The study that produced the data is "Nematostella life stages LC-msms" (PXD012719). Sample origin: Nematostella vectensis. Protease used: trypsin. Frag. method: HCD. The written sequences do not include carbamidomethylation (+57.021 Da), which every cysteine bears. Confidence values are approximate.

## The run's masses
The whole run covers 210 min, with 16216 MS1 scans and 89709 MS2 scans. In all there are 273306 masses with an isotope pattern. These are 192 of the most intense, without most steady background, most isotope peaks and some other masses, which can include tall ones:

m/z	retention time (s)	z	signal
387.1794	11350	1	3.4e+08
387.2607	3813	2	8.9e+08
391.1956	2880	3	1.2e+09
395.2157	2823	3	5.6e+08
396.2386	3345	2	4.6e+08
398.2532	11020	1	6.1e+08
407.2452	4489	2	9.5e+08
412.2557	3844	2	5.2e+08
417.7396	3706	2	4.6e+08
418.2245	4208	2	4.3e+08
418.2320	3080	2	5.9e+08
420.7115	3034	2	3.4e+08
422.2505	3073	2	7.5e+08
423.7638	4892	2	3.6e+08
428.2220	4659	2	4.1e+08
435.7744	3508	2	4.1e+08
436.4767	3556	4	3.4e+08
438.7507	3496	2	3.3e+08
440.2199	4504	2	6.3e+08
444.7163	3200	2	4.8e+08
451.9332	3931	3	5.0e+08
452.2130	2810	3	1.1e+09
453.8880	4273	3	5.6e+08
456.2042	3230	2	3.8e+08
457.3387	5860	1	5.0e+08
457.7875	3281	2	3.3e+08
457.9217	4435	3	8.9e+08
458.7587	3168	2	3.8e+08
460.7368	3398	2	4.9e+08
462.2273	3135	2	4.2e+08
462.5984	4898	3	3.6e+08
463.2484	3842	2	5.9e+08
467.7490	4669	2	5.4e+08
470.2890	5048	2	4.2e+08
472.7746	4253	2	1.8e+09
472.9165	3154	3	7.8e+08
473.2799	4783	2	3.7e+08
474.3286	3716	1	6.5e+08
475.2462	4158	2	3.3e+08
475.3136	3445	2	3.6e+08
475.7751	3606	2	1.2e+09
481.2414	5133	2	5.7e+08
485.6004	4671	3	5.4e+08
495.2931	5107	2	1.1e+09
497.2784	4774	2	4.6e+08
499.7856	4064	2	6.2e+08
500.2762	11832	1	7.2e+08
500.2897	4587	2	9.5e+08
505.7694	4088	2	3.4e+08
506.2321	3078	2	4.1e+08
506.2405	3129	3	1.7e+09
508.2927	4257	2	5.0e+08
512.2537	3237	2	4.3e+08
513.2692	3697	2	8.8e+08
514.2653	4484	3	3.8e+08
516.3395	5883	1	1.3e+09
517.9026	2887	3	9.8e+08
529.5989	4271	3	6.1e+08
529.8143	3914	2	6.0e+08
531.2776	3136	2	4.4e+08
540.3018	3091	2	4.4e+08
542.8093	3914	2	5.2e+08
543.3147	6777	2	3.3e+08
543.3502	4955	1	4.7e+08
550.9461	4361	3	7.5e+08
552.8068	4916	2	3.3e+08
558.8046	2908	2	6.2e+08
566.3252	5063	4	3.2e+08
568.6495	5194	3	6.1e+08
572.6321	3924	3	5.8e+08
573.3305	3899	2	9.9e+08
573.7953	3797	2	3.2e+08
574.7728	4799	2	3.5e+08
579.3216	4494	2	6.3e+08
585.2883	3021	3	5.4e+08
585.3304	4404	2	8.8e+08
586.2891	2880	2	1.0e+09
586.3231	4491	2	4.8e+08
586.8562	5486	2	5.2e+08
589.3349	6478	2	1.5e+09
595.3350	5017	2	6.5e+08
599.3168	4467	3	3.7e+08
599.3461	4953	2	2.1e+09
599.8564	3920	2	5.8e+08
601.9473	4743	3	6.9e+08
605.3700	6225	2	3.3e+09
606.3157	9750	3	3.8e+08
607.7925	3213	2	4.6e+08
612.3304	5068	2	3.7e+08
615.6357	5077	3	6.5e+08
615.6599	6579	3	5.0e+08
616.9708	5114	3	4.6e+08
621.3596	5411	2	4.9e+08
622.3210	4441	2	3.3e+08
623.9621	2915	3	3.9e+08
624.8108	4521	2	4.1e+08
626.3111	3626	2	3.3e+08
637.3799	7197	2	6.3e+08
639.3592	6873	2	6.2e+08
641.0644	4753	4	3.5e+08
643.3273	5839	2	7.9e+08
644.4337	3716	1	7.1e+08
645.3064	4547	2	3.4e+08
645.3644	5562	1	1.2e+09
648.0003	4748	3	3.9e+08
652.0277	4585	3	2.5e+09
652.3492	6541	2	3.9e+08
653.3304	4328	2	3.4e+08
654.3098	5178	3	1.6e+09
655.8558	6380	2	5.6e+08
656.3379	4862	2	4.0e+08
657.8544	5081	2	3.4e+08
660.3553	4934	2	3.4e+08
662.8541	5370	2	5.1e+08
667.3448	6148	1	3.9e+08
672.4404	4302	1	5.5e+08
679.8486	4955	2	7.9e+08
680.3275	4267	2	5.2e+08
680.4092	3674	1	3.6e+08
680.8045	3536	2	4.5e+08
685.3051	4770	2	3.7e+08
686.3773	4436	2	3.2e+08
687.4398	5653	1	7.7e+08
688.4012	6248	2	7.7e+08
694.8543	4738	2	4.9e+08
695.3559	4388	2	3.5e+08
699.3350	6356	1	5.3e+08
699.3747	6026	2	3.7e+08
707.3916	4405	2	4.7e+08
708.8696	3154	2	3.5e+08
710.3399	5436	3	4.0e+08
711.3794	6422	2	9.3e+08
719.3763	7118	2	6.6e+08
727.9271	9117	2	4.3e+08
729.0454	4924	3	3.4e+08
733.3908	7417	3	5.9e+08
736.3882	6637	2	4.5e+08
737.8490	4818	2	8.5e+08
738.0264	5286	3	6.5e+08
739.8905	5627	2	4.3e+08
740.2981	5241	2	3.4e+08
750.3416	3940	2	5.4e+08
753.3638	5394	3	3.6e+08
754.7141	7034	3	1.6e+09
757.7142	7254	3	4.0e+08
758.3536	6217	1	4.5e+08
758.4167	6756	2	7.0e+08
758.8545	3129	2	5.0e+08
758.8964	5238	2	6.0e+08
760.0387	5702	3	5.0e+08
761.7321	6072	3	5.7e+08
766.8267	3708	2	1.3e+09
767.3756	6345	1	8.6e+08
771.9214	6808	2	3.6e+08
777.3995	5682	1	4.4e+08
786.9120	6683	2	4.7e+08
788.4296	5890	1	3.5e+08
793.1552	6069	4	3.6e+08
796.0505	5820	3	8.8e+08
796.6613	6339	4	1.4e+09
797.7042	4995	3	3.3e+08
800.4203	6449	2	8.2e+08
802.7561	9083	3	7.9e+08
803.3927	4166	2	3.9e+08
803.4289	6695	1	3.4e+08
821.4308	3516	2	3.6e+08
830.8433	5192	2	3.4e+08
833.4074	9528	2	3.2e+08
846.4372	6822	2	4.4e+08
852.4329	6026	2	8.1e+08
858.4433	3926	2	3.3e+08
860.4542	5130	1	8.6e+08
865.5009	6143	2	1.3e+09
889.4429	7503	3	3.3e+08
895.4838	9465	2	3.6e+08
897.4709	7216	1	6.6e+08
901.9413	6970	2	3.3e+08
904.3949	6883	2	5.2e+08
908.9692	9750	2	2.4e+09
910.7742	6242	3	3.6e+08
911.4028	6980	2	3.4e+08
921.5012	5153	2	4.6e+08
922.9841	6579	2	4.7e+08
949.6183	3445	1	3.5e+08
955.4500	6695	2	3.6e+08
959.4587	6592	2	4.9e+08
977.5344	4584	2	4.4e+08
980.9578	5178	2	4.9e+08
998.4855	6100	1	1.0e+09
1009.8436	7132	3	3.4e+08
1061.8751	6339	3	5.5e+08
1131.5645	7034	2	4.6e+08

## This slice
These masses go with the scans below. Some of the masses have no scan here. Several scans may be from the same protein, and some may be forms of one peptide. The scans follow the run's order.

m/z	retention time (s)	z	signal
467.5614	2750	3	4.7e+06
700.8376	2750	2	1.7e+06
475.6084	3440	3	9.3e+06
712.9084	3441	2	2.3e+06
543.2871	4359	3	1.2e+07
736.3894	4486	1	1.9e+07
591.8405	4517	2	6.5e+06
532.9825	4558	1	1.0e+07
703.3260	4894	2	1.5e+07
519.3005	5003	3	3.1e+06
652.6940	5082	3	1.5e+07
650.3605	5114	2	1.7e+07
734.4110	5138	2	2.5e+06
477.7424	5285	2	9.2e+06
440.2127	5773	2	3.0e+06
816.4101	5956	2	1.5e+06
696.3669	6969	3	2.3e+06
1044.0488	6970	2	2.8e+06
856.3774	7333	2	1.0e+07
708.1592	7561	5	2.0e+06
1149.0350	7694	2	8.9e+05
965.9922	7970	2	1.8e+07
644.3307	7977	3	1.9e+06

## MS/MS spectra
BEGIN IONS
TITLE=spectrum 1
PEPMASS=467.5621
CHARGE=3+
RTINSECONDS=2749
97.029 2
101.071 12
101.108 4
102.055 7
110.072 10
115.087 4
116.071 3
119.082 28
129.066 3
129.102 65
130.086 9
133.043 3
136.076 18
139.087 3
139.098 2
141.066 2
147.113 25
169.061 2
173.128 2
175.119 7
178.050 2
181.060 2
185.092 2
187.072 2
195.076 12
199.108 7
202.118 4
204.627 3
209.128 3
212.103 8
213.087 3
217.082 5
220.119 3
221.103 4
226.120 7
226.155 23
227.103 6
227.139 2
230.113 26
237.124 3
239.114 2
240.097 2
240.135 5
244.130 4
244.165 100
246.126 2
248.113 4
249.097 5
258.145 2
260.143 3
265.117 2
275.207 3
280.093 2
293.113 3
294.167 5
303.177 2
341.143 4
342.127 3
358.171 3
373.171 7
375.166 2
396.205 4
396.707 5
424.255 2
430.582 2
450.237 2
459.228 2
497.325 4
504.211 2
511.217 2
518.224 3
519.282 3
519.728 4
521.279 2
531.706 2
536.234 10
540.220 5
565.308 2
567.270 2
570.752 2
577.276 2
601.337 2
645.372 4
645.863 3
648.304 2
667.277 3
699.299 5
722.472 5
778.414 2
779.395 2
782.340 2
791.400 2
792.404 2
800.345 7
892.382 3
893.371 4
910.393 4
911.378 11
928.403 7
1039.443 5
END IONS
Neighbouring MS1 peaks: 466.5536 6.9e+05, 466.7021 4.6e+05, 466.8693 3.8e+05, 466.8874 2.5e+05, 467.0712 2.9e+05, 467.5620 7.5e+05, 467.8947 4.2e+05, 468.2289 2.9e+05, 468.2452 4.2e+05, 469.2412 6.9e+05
Matched peaks: y_2+ (244.165), y_1-H2O+ (129.102), b_2+ (230.113), y_1+ (147.113), y_2-H2O+ (226.155), imm(Y) (136.076), imm(Q) (101.071), internal YEKD (536.234), y_1-NH3+ (130.086), b_2-H2O+ (212.103), imm(E) (102.055), internal EKD (373.171), b_3-NH3+ (341.143), imm(K) (101.108), a_2+ (202.118), b_2-NH3+ (213.087), b_3+ (358.171), y_6+ (779.395), y_9-H2O++ (577.276), y_2-NH3+ (227.139)
Peptide matches:
1. TQQTYYEKDPK 99%

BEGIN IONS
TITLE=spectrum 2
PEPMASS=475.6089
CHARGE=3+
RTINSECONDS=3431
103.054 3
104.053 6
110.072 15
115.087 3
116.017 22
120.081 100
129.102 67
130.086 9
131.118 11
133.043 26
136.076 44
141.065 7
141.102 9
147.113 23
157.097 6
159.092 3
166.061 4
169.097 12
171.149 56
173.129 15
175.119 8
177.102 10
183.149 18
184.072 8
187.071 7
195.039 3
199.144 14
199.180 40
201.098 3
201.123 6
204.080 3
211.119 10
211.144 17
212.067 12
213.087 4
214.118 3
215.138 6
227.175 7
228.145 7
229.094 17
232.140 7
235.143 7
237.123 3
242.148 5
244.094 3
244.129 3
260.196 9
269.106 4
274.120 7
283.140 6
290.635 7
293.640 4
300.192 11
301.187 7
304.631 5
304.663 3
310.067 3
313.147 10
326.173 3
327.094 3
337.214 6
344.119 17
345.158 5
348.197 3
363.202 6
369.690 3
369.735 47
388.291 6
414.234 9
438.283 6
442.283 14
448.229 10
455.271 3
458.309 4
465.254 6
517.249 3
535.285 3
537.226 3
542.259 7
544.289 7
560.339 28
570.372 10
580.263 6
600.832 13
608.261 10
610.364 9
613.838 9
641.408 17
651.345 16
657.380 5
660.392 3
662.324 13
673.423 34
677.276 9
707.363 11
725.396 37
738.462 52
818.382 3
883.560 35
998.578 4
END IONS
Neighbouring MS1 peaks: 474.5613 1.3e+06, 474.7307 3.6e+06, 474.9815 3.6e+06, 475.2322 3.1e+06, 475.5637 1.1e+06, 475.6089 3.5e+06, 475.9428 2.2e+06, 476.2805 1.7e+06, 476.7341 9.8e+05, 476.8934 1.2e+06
Matched peaks: y_1-H2O+ (129.102), a_2+ (171.149), y_8+ (883.560), y_6+ (673.423), y_5+ (560.339), y_1+ (147.113), internal NND (344.119), b_2+ (199.144), y_8++ (442.283), y_11++ (613.838), y_2+ (260.196), y_1-NH3+ (130.086), internal IGDK (414.234), b_5+ (542.259), y_3+ (388.291), y_6++ (337.214), y_9+ (998.578), internal DPI (326.173)
Peptide matches:
1. VVNNDPIIGDKLK 99%
Probable co-eluting peptide: ARYGCCADGFPALRPGK (4+), giving b_2+ (228.145), y_3+ (301.187), b_4+ (448.229), y_5+ (570.372), b_5+ (608.261), y_6+ (641.408), y_7+ (738.462)

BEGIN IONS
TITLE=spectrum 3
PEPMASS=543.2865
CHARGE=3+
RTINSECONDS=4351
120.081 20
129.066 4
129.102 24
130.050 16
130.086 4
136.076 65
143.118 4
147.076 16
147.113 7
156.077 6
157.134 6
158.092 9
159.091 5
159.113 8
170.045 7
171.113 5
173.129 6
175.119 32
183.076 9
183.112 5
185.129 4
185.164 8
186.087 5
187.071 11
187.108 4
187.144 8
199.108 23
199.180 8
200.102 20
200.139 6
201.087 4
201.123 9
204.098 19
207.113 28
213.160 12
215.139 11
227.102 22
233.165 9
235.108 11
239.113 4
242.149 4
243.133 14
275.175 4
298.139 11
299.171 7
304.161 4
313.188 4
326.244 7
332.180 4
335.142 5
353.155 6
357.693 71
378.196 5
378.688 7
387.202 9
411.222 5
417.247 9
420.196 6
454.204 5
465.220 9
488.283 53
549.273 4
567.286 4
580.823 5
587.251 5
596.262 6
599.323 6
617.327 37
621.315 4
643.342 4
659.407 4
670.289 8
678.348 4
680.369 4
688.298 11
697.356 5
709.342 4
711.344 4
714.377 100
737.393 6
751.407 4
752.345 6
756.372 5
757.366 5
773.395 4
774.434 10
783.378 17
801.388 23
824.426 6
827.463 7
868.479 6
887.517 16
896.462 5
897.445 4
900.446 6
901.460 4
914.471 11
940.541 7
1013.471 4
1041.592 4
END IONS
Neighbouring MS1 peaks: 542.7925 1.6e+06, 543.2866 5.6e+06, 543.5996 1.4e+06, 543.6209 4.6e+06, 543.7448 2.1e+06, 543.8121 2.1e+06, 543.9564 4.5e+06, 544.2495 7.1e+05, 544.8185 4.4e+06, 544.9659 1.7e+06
Matched peaks: y_6+ (714.377), y_6++ (357.693), imm(Y) (136.076), y_4+ (488.283), y_5+ (617.327), y_1+ (175.119), a_2+ (207.113), internal PE-CO (199.108), b_7+ (801.388), internal PE (227.102), b_7-H2O+ (783.378), internal LE (243.133), b_6+ (688.298), b_2+ (235.108), internal PEA (298.139), b_8+ (914.471), internal TL (215.139), y_1-NH3+ (158.092), y_3+ (417.247), internal EA-H2O (183.076), internal TL-CO (187.144), b_6-H2O+ (670.289), y_7+ (827.463), y_8+ (940.541), internal TNH (353.155), internal AL-CO (157.134), b_8-H2O+ (896.462), b_5+ (587.251), internal TNHT (454.204), y_6-NH3+ (697.356), y_10-H2O++ (580.823), internal LPEA (411.222), internal EA (201.087), y_9+ (1041.592), y_2+ (304.161), a_7+ (773.395), internal AL (185.129), internal HT (239.113), b_8-NH3+ (897.445)
Peptide matches:
1. AYTNHTLLPEALER 99%

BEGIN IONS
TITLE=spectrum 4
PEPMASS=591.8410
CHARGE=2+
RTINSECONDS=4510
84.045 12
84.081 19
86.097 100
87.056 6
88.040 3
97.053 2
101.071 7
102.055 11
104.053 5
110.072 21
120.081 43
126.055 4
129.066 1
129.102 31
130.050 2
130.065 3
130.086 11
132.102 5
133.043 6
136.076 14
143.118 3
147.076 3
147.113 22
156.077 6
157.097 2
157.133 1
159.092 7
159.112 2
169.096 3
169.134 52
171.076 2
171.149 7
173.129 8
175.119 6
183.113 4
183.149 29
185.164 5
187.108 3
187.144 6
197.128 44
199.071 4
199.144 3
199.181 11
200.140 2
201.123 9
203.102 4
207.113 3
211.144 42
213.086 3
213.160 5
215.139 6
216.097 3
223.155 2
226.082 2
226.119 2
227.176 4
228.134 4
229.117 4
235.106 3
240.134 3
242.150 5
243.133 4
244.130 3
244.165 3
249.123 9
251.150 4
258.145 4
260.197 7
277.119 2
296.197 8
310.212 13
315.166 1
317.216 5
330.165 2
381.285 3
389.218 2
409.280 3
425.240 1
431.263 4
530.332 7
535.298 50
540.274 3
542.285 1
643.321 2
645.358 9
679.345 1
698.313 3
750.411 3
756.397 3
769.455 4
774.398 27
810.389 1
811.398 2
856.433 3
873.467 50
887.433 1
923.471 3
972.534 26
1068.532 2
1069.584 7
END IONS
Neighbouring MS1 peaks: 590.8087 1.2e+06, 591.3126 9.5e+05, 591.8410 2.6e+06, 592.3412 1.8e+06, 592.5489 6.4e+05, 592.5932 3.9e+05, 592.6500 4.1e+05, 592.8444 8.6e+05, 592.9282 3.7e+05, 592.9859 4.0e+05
Matched peaks: imm(L/I) (86.097), internal PV-CO (169.134), y_10++ (535.298), y_8+ (873.467), internal PV (197.128), b_2+ (211.144), y_1-H2O+ (129.102), a_2+ (183.149), y_7+ (774.398), y_9+ (972.534), y_1+ (147.113), imm(K-NH3) (84.081), b_3+ (310.212), imm(E-H2O) (84.045), imm(E) (102.055), y_1-NH3+ (130.086), y_6+ (645.358), internal VE-CO (201.123), internal PVV (296.197), y_5+ (530.332), internal VV-CO (171.149), y_10+ (1069.584), y_2+ (260.197), imm(N) (87.056), y_3+ (317.216), internal VE (229.117), y_4+ (431.263), b_4+ (409.280), internal VV (199.144), imm(D) (88.040), a_4+ (381.285), y_8-NH3+ (856.433), internal PVVE (425.240)
Peptide matches:
1. LPVVEDVNGIK 99%

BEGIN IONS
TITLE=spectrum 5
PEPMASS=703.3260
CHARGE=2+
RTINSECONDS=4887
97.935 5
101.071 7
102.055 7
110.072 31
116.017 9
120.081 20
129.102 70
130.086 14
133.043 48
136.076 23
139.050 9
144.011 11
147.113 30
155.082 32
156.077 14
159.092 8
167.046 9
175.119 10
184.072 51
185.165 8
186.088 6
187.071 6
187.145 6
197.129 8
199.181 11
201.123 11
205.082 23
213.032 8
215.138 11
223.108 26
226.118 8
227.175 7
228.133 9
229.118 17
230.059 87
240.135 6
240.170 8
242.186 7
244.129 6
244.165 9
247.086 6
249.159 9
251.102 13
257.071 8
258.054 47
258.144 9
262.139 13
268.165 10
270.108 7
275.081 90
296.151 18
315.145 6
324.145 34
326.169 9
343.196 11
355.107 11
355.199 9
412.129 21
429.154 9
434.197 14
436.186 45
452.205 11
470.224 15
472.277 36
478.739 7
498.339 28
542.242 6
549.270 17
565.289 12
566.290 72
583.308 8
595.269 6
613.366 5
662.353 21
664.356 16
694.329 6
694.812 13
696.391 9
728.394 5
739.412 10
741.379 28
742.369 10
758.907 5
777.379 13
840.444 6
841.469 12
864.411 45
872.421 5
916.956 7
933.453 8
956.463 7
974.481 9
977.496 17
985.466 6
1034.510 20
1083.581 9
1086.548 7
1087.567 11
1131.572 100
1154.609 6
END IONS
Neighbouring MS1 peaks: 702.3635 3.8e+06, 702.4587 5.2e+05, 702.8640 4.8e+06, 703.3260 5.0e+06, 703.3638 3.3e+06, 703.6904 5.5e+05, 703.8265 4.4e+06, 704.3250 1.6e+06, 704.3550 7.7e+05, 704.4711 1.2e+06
Matched peaks: y_10+ (1131.572), b_2+ (275.081), y_10++ (566.290), y_1-H2O+ (129.102), a_1+ (133.043), b_2-NH3+ (258.054), y_7+ (864.411), y_3+ (436.186), y_1+ (147.113), y_5+ (662.353), b_4-NH3+ (412.129), y_9+ (1034.510), y_8+ (977.496), y_4+ (549.270), internal PGLSD (470.224), y_1-NH3+ (130.086), parent-NH3++ (694.812), y_6+ (777.379), b_3-NH3+ (355.107), internal PGL (268.165), y_2-H2O+ (258.144), b_4+ (429.154), internal PGLS (355.199), b_2-H2O+ (257.071), internal PGLSDL (583.308), imm(E) (102.055), b_5+ (542.242), a_2+ (247.086)
Peptide matches:
1. CNPGLSDLICEK 99%

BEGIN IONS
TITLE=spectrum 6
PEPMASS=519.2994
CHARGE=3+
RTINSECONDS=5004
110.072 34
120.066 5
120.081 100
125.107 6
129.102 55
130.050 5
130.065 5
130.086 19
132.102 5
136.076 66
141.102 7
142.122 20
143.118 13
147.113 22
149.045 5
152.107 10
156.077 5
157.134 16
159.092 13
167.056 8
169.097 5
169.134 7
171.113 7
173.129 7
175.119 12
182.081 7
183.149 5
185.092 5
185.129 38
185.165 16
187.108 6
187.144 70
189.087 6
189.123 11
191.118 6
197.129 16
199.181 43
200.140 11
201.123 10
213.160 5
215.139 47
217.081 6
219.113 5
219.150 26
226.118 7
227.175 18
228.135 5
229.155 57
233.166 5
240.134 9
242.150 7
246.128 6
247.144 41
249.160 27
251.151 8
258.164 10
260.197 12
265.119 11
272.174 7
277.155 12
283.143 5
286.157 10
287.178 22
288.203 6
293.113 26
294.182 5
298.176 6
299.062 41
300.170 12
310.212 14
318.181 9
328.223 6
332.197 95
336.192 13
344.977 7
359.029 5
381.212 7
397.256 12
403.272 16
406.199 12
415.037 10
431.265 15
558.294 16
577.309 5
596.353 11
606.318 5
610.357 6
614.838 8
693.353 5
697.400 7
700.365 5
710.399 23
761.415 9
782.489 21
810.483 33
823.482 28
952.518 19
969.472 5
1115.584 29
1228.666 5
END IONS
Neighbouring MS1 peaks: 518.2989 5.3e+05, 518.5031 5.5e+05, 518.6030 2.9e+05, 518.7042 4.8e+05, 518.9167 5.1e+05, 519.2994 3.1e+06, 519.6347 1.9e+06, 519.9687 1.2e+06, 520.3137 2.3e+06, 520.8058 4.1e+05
Matched peaks: a_2+ (187.144), imm(Y) (136.076), y_1-H2O+ (129.102), b_2+ (215.139), imm(H) (110.072), y_9+ (1115.584), y_7+ (823.482), y_6+ (710.399), y_1+ (147.113), y_1-NH3+ (130.086), y_8+ (952.518), y_9++ (558.294), b_2-H2O+ (197.129), b_3-H2O+ (310.212), internal IYE (406.199), y_2+ (260.197), y_3+ (397.256), y_5+ (596.353), y_10++ (614.838), b_3+ (328.223), y_10+ (1228.666), y_10-NH3++ (606.318)
Peptide matches:
1. LTIIYEINAQHLK 99%

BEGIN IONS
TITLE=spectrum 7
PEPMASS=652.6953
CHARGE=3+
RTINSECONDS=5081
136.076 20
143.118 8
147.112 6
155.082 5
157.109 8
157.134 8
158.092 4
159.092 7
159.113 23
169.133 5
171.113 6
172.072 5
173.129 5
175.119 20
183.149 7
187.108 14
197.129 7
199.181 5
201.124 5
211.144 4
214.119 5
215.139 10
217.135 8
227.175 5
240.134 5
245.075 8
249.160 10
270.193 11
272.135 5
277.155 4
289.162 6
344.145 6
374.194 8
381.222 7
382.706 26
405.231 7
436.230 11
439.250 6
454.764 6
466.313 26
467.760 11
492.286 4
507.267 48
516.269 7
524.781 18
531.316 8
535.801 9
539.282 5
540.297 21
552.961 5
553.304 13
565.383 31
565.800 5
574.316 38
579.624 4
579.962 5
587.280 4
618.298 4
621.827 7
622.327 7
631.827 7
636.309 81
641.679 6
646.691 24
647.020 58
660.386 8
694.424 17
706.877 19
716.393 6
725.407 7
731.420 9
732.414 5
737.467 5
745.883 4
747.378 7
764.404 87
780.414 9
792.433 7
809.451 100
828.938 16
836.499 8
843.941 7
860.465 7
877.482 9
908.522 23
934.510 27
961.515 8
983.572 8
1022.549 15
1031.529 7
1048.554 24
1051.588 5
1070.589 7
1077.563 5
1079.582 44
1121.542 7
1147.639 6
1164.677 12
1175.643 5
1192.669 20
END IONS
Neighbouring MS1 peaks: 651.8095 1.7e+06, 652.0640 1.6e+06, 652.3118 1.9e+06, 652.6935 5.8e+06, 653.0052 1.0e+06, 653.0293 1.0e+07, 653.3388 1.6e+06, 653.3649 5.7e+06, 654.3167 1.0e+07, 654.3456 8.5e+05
Matched peaks: b_7+ (809.451), y_6+ (764.404), y_5+ (636.309), parent-NH3+++ (647.020), y_4+ (507.267), b_10+ (1079.582), y_10++ (574.316), b_5+ (565.383), y_8+ (934.510), y_6++ (382.706), b_4+ (466.313), y_9+ (1048.554), parent-H2O+++ (646.691), b_8+ (908.522), b_10++ (540.297), b_11+ (1192.669), y_1+ (175.119), y_9++ (524.781), b_6+ (694.424), a_11+ (1164.677), y_8++ (467.760), y_3+ (436.230), b_2+ (270.193), y_7+ (877.482), y_6-NH3++ (374.194), internal GI-CO (143.118), y_1-H2O+ (157.109), internal ED (245.075), y_11++ (631.827), y_9-NH3+ (1031.529), y_6-NH3+ (747.378), internal LP-CO (183.149), b_7++ (405.231), y_7-NH3+ (860.465), b_13++ (725.407), y_15++ (843.941), internal PV (197.129), y_9-NH3++ (516.269), b_8++ (454.764), y_7++ (439.250), internal GI (171.113), y_2+ (289.162), internal VED (344.145), y_10-NH3++ (565.800), internal PV-CO (169.133), internal NG (172.072), a_10+ (1051.588), b_11-NH3+ (1175.643), internal VN (214.119), y_2-NH3+ (272.135), y_13++ (745.883), y_5-H2O+ (618.298), y_1-NH3+ (158.092), internal LP (211.144)
Peptide matches:
1. RLPVVEDVNGIKEAFNR 99%

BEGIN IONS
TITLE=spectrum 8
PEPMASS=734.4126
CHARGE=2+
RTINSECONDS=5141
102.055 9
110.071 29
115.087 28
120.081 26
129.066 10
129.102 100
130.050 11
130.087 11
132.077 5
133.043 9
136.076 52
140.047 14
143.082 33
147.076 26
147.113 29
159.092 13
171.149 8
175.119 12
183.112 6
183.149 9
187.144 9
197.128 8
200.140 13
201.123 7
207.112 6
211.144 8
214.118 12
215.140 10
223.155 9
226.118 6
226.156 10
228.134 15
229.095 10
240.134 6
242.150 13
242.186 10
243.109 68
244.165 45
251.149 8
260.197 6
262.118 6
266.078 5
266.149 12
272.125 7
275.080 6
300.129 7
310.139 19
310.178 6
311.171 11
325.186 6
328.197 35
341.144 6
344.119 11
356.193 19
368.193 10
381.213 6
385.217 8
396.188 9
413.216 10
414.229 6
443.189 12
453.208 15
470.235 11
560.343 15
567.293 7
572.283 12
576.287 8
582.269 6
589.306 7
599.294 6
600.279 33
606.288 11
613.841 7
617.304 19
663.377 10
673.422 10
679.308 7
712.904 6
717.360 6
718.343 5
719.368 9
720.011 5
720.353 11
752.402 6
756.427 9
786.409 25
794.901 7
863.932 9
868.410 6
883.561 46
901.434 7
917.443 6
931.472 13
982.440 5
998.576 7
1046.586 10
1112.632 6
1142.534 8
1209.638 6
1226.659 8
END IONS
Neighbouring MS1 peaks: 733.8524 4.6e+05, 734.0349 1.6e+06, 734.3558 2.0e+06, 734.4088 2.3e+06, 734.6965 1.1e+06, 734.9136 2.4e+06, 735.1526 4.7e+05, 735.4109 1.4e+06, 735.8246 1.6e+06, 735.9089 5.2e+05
Against scan 2, the neutral mass is about 43.01 Da heavier. Shared peaks include that scan's y_1+, y_2+, y_5+, y_6+, y_8+ and y_11++. Moved by the same mass: scan 2's b_2+ to 242.150.
Matched peaks: y_1-H2O+ (129.102), y_8+ (883.561), a_3+ (328.197), b_1+ (143.082), y_1+ (147.113), a_1+ (115.087), b_3+ (356.193), y_5+ (560.343), b_4-NH3+ (453.208), b_2+ (242.150), internal VNND (443.189), y_1-NH3+ (130.087), b_4+ (470.235), internal NND (344.119), y_6+ (673.422), y_12++ (663.377), y_2-H2O+ (242.186), y_11++ (613.841), y_2+ (260.197), y_11-NH3+ (1209.638), y_10+ (1112.632)
Peptide matches:
1. (+43.01)-VVNNDPIIGDKLK 85%

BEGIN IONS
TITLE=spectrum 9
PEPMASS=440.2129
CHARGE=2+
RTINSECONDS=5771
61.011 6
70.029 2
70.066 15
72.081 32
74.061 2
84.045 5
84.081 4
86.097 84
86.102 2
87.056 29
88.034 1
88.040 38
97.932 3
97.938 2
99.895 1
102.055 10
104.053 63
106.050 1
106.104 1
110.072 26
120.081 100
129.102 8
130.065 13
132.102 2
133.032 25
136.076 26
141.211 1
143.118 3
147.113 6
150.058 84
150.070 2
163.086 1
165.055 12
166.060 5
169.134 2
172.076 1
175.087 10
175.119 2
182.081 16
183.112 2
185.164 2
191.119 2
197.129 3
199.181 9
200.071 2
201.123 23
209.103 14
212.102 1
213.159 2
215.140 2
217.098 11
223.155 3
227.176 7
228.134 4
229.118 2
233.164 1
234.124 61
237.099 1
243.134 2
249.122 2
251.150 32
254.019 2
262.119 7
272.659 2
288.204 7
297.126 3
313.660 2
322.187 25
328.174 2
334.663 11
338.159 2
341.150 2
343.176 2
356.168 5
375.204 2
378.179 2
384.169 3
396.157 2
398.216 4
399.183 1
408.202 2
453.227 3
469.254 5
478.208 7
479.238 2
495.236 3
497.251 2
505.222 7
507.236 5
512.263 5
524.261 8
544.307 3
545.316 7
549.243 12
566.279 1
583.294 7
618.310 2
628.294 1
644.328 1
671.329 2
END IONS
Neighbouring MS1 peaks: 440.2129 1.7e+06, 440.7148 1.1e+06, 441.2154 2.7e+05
Matched peaks: no ion series assigned
Peptide matches: no peptide assigned

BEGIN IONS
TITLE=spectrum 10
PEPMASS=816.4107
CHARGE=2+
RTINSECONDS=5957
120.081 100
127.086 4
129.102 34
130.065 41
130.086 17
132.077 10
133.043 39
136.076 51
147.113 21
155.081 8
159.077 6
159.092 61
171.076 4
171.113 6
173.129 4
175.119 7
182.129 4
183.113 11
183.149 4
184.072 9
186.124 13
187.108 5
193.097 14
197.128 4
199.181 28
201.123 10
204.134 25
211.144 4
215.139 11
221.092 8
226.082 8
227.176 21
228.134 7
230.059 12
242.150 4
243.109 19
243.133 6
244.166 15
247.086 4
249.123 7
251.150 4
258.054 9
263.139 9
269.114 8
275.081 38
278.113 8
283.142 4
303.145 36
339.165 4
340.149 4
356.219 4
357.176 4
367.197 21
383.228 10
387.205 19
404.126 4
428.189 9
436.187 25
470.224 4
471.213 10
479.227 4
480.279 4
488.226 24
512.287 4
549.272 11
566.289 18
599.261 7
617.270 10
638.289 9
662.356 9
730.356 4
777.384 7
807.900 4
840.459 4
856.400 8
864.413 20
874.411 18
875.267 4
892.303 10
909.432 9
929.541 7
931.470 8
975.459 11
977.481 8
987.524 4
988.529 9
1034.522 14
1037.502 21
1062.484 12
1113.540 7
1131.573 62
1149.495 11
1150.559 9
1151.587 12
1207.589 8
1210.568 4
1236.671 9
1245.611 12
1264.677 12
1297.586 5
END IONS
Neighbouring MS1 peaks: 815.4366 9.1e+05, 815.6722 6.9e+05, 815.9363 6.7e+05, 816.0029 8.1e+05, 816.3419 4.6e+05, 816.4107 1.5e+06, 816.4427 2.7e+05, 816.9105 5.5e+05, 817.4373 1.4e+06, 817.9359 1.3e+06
Relative to scan 5, the neutral mass is about 226.17 Da heavier. Recurring here: that scan's y_3+, y_4+, y_5+, y_6+, y_7+, y_9+, y_10+ and y_10++.
Matched peaks: y_10+ (1131.573), imm(C(cam)) (133.043), y_1-H2O+ (129.102), a_2+ (199.181), y_3+ (436.187), y_1+ (147.113), b_2+ (227.176), y_7+ (864.413), b_3+ (387.205), y_10++ (566.289), y_1-NH3+ (130.086), y_9+ (1034.522), y_11+ (1245.611), y_4+ (549.272), y_5+ (662.356), b_6-NH3+ (638.289), y_6+ (777.384), internal PGLSD (470.224), parent-NH3++ (807.900)
Peptide matches:
1. LLCNPGLSDLICEK 99%

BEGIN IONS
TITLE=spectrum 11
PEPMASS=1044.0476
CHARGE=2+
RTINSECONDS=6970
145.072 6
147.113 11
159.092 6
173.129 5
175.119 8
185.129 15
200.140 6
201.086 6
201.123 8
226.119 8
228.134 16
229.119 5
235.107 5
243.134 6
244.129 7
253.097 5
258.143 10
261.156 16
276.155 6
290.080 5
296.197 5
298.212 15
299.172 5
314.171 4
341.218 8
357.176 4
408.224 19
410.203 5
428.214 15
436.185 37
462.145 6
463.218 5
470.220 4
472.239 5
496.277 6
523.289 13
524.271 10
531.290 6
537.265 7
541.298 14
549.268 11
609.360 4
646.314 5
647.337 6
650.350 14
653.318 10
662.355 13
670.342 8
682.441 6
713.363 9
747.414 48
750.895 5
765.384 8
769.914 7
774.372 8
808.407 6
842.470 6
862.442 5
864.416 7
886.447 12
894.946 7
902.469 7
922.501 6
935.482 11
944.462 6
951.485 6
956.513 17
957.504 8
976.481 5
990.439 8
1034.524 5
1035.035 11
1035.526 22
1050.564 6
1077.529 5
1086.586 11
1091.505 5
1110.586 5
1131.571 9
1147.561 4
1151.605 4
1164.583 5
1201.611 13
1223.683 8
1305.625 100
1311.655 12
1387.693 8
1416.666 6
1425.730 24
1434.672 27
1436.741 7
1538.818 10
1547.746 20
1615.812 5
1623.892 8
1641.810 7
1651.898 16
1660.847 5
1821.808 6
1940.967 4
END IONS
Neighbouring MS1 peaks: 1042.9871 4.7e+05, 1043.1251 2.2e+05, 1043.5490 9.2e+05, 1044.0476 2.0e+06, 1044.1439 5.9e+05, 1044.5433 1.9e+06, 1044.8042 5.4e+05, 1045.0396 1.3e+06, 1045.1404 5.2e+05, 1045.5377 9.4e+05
Relative to scan 10, this peptide measures about 455.27 Da heavier. Recurring here: scan 10's y_1+, y_3+, y_4+, y_5+, y_7+, y_9+ and y_10+. Moved by the same mass: scan 10's b_2+ to 682.441 (b_5+ here), b_3+ to 842.470 (b_6+ here).
Matched peaks: y_3+ (436.185), b_12+ (1425.730), parent-NH3++ (1035.526), b_7+ (956.513), b_14+ (1651.898), y_5+ (662.355), parent-H2O++ (1035.035), y_1+ (147.113), y_4+ (549.268), b_13+ (1538.818), y_2-H2O+ (258.143), b_12++ (713.363), y_10+ (1131.571), b_10+ (1223.683), y_7+ (864.416), b_13++ (769.914), imm(W) (159.092), b_5+ (682.441), b_6+ (842.470), y_2+ (276.155), b_11-NH3++ (647.337), y_9+ (1034.524), b_9+ (1110.586), b_16+ (1940.967)
Peptide matches:
1. RWLLLCNPGLSDLICEK 99%
Probable co-eluting peptide: LAIFSDKFQTGLDLEFNK (2+), giving b_2+ (185.129), y_2+ (261.156), b_3+ (298.212), y_3+ (408.224), y_4+ (537.265), y_5+ (650.350), b_8+ (922.501), y_8+ (935.482), b_9+ (1050.564), b_10+ (1151.605), y_10+ (1164.583), y_11+ (1311.655), b_13+ (1436.741), y_14+ (1641.810)

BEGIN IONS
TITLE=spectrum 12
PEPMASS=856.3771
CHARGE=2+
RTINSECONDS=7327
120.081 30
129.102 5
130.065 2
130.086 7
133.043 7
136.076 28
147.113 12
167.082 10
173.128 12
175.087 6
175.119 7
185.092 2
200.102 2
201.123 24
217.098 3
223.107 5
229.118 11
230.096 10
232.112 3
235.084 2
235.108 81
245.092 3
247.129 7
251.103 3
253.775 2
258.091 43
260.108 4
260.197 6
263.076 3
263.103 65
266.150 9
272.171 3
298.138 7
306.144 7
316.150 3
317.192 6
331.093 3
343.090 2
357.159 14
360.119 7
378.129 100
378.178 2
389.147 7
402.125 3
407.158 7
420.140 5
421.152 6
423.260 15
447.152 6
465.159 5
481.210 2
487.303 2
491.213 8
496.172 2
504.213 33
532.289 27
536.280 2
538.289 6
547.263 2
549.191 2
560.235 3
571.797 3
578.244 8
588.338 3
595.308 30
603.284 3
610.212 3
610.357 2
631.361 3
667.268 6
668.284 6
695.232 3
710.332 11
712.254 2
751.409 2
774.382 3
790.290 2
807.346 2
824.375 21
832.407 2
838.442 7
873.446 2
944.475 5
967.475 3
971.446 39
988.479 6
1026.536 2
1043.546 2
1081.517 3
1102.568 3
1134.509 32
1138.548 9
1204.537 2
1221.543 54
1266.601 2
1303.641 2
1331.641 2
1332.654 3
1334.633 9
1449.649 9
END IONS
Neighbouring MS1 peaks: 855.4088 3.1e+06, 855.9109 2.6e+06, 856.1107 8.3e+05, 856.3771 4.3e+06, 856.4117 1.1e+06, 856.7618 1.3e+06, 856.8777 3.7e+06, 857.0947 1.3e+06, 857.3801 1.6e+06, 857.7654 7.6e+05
Matched peaks: b_3+ (378.129), a_2+ (235.108), b_2+ (263.103), y_10+ (1221.543), y_8+ (971.446), y_9+ (1134.509), imm(F) (120.081), y_5+ (595.308), imm(Y) (136.076), internal LS (201.123), y_7+ (824.375), y_3+ (423.260), internal LS-CO (173.128), y_1+ (147.113), internal DL (229.118), y_6+ (710.332), y_11+ (1334.633), y_12+ (1449.649), b_5+ (578.244), b_4+ (491.213), y_1-NH3+ (130.086), b_3-H2O+ (360.119), internal DLS-H2O (298.138), y_2+ (260.197), y_4+ (538.289), internal SY-CO (223.107), y_1-H2O+ (129.102), internal DLS (316.150), b_2-H2O+ (245.092), internal NDGD (402.125), b_5-H2O+ (560.235), internal SY (251.103), y_7-NH3+ (807.346)
Peptide matches:
1. DFDLSYFNDGDYIK 99%

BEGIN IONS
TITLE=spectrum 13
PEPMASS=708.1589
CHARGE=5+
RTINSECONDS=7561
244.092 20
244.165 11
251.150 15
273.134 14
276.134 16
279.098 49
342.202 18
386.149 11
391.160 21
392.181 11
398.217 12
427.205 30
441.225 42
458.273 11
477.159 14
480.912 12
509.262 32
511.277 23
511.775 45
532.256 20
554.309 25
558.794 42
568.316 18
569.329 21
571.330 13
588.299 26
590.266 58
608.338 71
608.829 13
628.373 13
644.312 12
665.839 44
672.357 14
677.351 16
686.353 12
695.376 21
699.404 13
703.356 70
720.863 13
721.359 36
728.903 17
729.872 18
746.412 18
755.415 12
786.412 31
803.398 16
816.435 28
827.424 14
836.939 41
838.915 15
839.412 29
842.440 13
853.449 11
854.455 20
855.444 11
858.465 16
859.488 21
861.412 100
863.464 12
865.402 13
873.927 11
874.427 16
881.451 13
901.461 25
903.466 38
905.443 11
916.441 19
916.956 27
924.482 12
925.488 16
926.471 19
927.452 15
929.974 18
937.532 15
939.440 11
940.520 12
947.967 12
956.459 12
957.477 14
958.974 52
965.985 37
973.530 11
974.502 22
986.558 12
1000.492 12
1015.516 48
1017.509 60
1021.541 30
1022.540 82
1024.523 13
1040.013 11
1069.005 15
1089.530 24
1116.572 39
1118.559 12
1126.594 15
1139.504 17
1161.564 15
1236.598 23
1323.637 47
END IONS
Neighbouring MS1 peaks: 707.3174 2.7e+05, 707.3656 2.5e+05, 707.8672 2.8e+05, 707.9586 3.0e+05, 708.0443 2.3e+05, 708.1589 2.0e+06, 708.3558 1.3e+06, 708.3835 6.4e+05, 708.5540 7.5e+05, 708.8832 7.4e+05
Matched peaks: internal PKEPGV (608.338), y_5+ (703.356), y_8+ (1017.509), y_4+ (590.266), b_11+ (1323.637), y_11++ (665.839), y_9++ (558.794), y_9+ (1116.572), y_7+ (903.466), b_17++ (965.985), y_12-NH3++ (721.359), y_8++ (509.262), y_3+ (427.205), b_14++ (839.412), y_6+ (816.435), b_9+ (1089.530), b_10+ (1236.598), internal FQD (391.160), b_8+ (926.471), b_16++ (916.441), y_16++ (929.974), y_12++ (729.872), y_13++ (803.398), b_17-NH3++ (957.477), y_15++ (881.451), y_12-H2O++ (720.863), y_8-NH3+ (1000.492)
Peptide matches:
1. ALDQIRDNYFSPKEPGVFQDVVNSLLYHDR with an M+1 precursor 99%

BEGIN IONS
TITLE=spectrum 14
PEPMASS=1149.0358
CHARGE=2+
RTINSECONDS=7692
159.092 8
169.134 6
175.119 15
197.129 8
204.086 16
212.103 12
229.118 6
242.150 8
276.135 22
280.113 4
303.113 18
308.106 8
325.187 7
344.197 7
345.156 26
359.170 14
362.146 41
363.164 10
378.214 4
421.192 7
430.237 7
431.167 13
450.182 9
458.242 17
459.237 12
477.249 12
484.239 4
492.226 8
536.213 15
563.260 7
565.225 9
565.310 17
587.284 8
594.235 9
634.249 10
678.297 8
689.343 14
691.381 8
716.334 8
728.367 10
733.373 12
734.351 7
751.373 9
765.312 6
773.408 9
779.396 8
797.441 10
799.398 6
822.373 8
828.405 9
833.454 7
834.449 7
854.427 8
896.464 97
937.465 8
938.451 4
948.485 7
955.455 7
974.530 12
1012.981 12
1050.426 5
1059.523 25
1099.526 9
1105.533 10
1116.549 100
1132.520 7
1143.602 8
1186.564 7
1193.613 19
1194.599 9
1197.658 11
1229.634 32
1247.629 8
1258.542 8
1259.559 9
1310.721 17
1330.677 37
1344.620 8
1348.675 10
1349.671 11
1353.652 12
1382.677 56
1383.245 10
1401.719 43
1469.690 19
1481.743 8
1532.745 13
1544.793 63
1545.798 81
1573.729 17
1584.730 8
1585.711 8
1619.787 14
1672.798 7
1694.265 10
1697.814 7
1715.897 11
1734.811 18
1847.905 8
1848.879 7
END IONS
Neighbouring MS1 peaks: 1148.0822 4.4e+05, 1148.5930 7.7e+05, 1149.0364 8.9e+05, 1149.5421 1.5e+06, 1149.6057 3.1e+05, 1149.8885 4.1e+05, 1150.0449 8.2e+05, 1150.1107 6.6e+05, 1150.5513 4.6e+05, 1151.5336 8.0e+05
Matched peaks: y_10+ (1116.549), y_8+ (896.464), y_13+ (1401.719), y_12+ (1330.677), y_11+ (1229.634), y_9+ (1059.523), y_16+ (1734.811), b_3+ (303.113), y_5+ (565.310), y_1+ (175.119), y_15+ (1619.787), y_14+ (1532.745), y_6+ (728.367), b_4+ (450.182), y_10-NH3+ (1099.526), internal ACFL (492.226), y_17+ (1847.905), b_6+ (678.297), internal CFL (421.192), b_5+ (563.260), y_7+ (799.398), b_7+ (765.312), b_10-H2O+ (1050.426)
Peptide matches:
1. AACFLDSMATLGYPAYGYGIR 99%

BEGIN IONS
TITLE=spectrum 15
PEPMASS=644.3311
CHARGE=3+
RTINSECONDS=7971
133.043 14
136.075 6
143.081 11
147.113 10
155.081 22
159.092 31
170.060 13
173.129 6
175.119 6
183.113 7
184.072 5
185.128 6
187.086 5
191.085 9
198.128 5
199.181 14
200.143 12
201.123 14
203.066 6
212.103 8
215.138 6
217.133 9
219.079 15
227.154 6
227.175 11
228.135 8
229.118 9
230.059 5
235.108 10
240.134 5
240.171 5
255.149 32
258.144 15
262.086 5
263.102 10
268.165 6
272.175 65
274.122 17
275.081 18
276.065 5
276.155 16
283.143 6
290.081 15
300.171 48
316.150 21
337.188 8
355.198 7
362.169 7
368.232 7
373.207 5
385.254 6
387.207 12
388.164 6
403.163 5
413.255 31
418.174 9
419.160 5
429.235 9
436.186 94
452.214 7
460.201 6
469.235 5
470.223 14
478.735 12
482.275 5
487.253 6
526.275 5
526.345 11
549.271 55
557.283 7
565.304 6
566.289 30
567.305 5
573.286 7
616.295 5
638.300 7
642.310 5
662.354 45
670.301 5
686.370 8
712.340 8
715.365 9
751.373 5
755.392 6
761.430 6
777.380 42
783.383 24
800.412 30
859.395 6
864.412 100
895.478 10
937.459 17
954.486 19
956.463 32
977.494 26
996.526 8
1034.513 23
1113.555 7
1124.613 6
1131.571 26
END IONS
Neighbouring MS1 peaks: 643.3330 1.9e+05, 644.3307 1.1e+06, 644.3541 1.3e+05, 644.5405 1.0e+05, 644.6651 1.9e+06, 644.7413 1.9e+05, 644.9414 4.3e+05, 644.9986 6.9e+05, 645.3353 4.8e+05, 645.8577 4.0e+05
Compared with scan 11, the neutral mass is about 156.11 Da lighter. The peaks in common include scan 11's y_1+, y_2+, y_3+, y_4+, y_5+, y_7+, y_9+ and y_10+. Shifted by that mass: scan 11's b_6+ to 686.370 (b_5+ here), b_7+ to 800.412 (b_6+ here), b_9+ to 954.486 (b_8+ here).
Matched peaks: y_7+ (864.412), y_3+ (436.186), a_2+ (272.175), y_4+ (549.271), b_2+ (300.171), y_5+ (662.354), y_6+ (777.380), imm(W) (159.092), b_3+ (413.255), b_6+ (800.412), y_10++ (566.289), y_10+ (1131.571), y_8+ (977.494), b_6-NH3+ (783.383), y_9+ (1034.513), internal PG (155.081), internal LSD (316.150), b_8+ (954.486), internal CN (275.081), b_8-NH3+ (937.459), internal LC (274.122), y_2+ (276.155), internal CE (290.081), y_2-H2O+ (258.144), internal LL-CO (199.181), imm(C(cam)) (133.043), internal LS (201.123), internal PGLSD (470.223), internal LLC (387.207), internal LL (227.175), y_1+ (147.113), internal LSDL (429.235), internal DL (229.118), y_3-H2O+ (418.174), internal NP (212.103), b_5+ (686.370), internal PGLS (355.198), y_10-H2O++ (557.283), internal LS-H2O (183.113), y_10-H2O+ (1113.555), internal LS-CO (173.129), internal PGL (268.165), internal SD (203.066), internal LCN (388.164), internal CE-CO (262.086), y_3-NH3+ (419.160), internal ICE (403.163)
Peptide matches:
1. WLLLCNPGLSDLICEK 99%

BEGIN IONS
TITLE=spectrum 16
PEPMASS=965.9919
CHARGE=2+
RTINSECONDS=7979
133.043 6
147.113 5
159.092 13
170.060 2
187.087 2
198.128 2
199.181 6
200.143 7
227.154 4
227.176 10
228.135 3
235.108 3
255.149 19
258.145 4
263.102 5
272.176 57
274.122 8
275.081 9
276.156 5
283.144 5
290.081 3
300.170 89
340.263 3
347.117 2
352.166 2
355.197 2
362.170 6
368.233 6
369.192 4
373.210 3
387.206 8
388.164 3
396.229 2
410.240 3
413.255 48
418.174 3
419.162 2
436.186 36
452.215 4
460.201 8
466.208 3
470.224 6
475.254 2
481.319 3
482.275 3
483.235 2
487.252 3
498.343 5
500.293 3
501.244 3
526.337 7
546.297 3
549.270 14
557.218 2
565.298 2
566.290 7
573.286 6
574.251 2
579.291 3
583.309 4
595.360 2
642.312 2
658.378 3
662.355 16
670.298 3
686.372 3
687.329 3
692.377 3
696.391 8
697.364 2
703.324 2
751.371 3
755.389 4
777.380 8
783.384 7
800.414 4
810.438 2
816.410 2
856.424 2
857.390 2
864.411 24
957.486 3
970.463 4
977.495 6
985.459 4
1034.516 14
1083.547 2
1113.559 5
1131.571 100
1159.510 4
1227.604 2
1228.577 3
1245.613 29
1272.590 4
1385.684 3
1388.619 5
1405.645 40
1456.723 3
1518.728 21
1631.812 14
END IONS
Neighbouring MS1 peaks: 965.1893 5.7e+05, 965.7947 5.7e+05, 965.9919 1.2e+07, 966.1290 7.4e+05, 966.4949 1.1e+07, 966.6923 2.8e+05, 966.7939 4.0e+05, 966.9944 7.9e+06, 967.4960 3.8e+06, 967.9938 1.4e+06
The same neutral mass as scan 15, at another charge and at about the same time. The peaks in common include scan 15's y_4+, y_5+, y_6+, y_7+, y_8+, y_9+, y_10+ and y_10++.
Matched peaks: y_10+ (1131.571), b_2+ (300.170), a_2+ (272.176), b_3+ (413.255), y_12+ (1405.645), y_3+ (436.186), y_11+ (1245.613), y_7+ (864.411), y_13+ (1518.728), y_5+ (662.355), y_9+ (1034.516), y_4+ (549.270), y_14+ (1631.812), imm(W) (159.092), internal LL (227.176), internal CN (275.081), internal LLC (387.206), y_6+ (777.380), internal LC (274.122), b_4+ (526.337), b_6-NH3+ (783.384), y_10++ (566.290), internal LL-CO (199.181), y_8+ (977.495), imm(C(cam)) (133.043), internal PGLSD (470.224), y_2+ (276.156), y_10-H2O+ (1113.559), y_1+ (147.113), a_4+ (498.343), y_12-NH3+ (1388.619), internal PGLSDL (583.309), b_6+ (800.414), y_2-H2O+ (258.145), internal CE (290.081), parent-NH3++ (957.486), b_5+ (686.372), internal LCN (388.164), y_11-NH3+ (1228.577), internal LLLC (500.293), y_3-H2O+ (418.174), a_5+ (658.378), y_3-NH3+ (419.162), y_12++ (703.324), y_11-H2O+ (1227.604), internal PGLS (355.197), y_14++ (816.410)
Peptide matches:
1. WLLLCNPGLSDLICEK 99%

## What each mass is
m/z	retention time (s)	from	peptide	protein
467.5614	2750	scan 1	TQQTYYEKDPK	Alpha-1,4 glucan phosphorylase (A7SR65)
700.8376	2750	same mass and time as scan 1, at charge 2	TQQTYYEKDPK	Alpha-1,4 glucan phosphorylase (A7SR65)
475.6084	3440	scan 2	VVNNDPIIGDKLK	Alpha-1,4 glucan phosphorylase (A7SR65)
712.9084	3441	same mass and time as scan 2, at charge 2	VVNNDPIIGDKLK	Alpha-1,4 glucan phosphorylase (A7SR65)
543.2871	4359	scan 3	AYTNHTLLPEALER	Alpha-1,4 glucan phosphorylase (A7SR65)
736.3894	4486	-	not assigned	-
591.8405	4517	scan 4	LPVVEDVNGIK	Alpha-1,4 glucan phosphorylase (A7SR65)
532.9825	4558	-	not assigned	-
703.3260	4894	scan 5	CNPGLSDLICEK	Alpha-1,4 glucan phosphorylase (A7SR65)
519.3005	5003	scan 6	LTIIYEINAQHLK	Alpha-1,4 glucan phosphorylase (A7SR65)
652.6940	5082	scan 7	RLPVVEDVNGIKEAFNR	Alpha-1,4 glucan phosphorylase (A7SR65)
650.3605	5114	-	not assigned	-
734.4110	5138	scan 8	(+43.01)-VVNNDPIIGDKLK	Alpha-1,4 glucan phosphorylase (A7SR65)
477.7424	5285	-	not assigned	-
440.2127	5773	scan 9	not assigned	-
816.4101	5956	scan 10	LLCNPGLSDLICEK	Alpha-1,4 glucan phosphorylase (A7SR65)
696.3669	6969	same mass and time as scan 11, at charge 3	RWLLLCNPGLSDLICEK	Alpha-1,4 glucan phosphorylase (A7SR65)
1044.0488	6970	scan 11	RWLLLCNPGLSDLICEK	Alpha-1,4 glucan phosphorylase (A7SR65)
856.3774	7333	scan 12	DFDLSYFNDGDYIK	Alpha-1,4 glucan phosphorylase (A7SR65)
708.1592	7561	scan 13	ALDQIRDNYFSPKEPGVFQDVVNSLLYHDR with an M+1 precursor	Alpha-1,4 glucan phosphorylase (A7SR65)
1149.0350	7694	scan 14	AACFLDSMATLGYPAYGYGIR	Alpha-1,4 glucan phosphorylase (A7SR65)
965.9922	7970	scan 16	WLLLCNPGLSDLICEK	Alpha-1,4 glucan phosphorylase (A7SR65)
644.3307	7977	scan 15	WLLLCNPGLSDLICEK	Alpha-1,4 glucan phosphorylase (A7SR65)

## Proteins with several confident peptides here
- Scans 1, 2, 3, 4, 5, 6, 7, 8, 10, 11, 12, 13, 14, 15 and 16: 13 peptides of Alpha-1,4 glucan phosphorylase (NEMVEDRAFT_v1g246875, A7SR65). These scans cover residues 19-35, 72-82, 142-162, 256-269, 378-391, 405-417, 477-493, 581-593 and 693-722 of its 796 residues.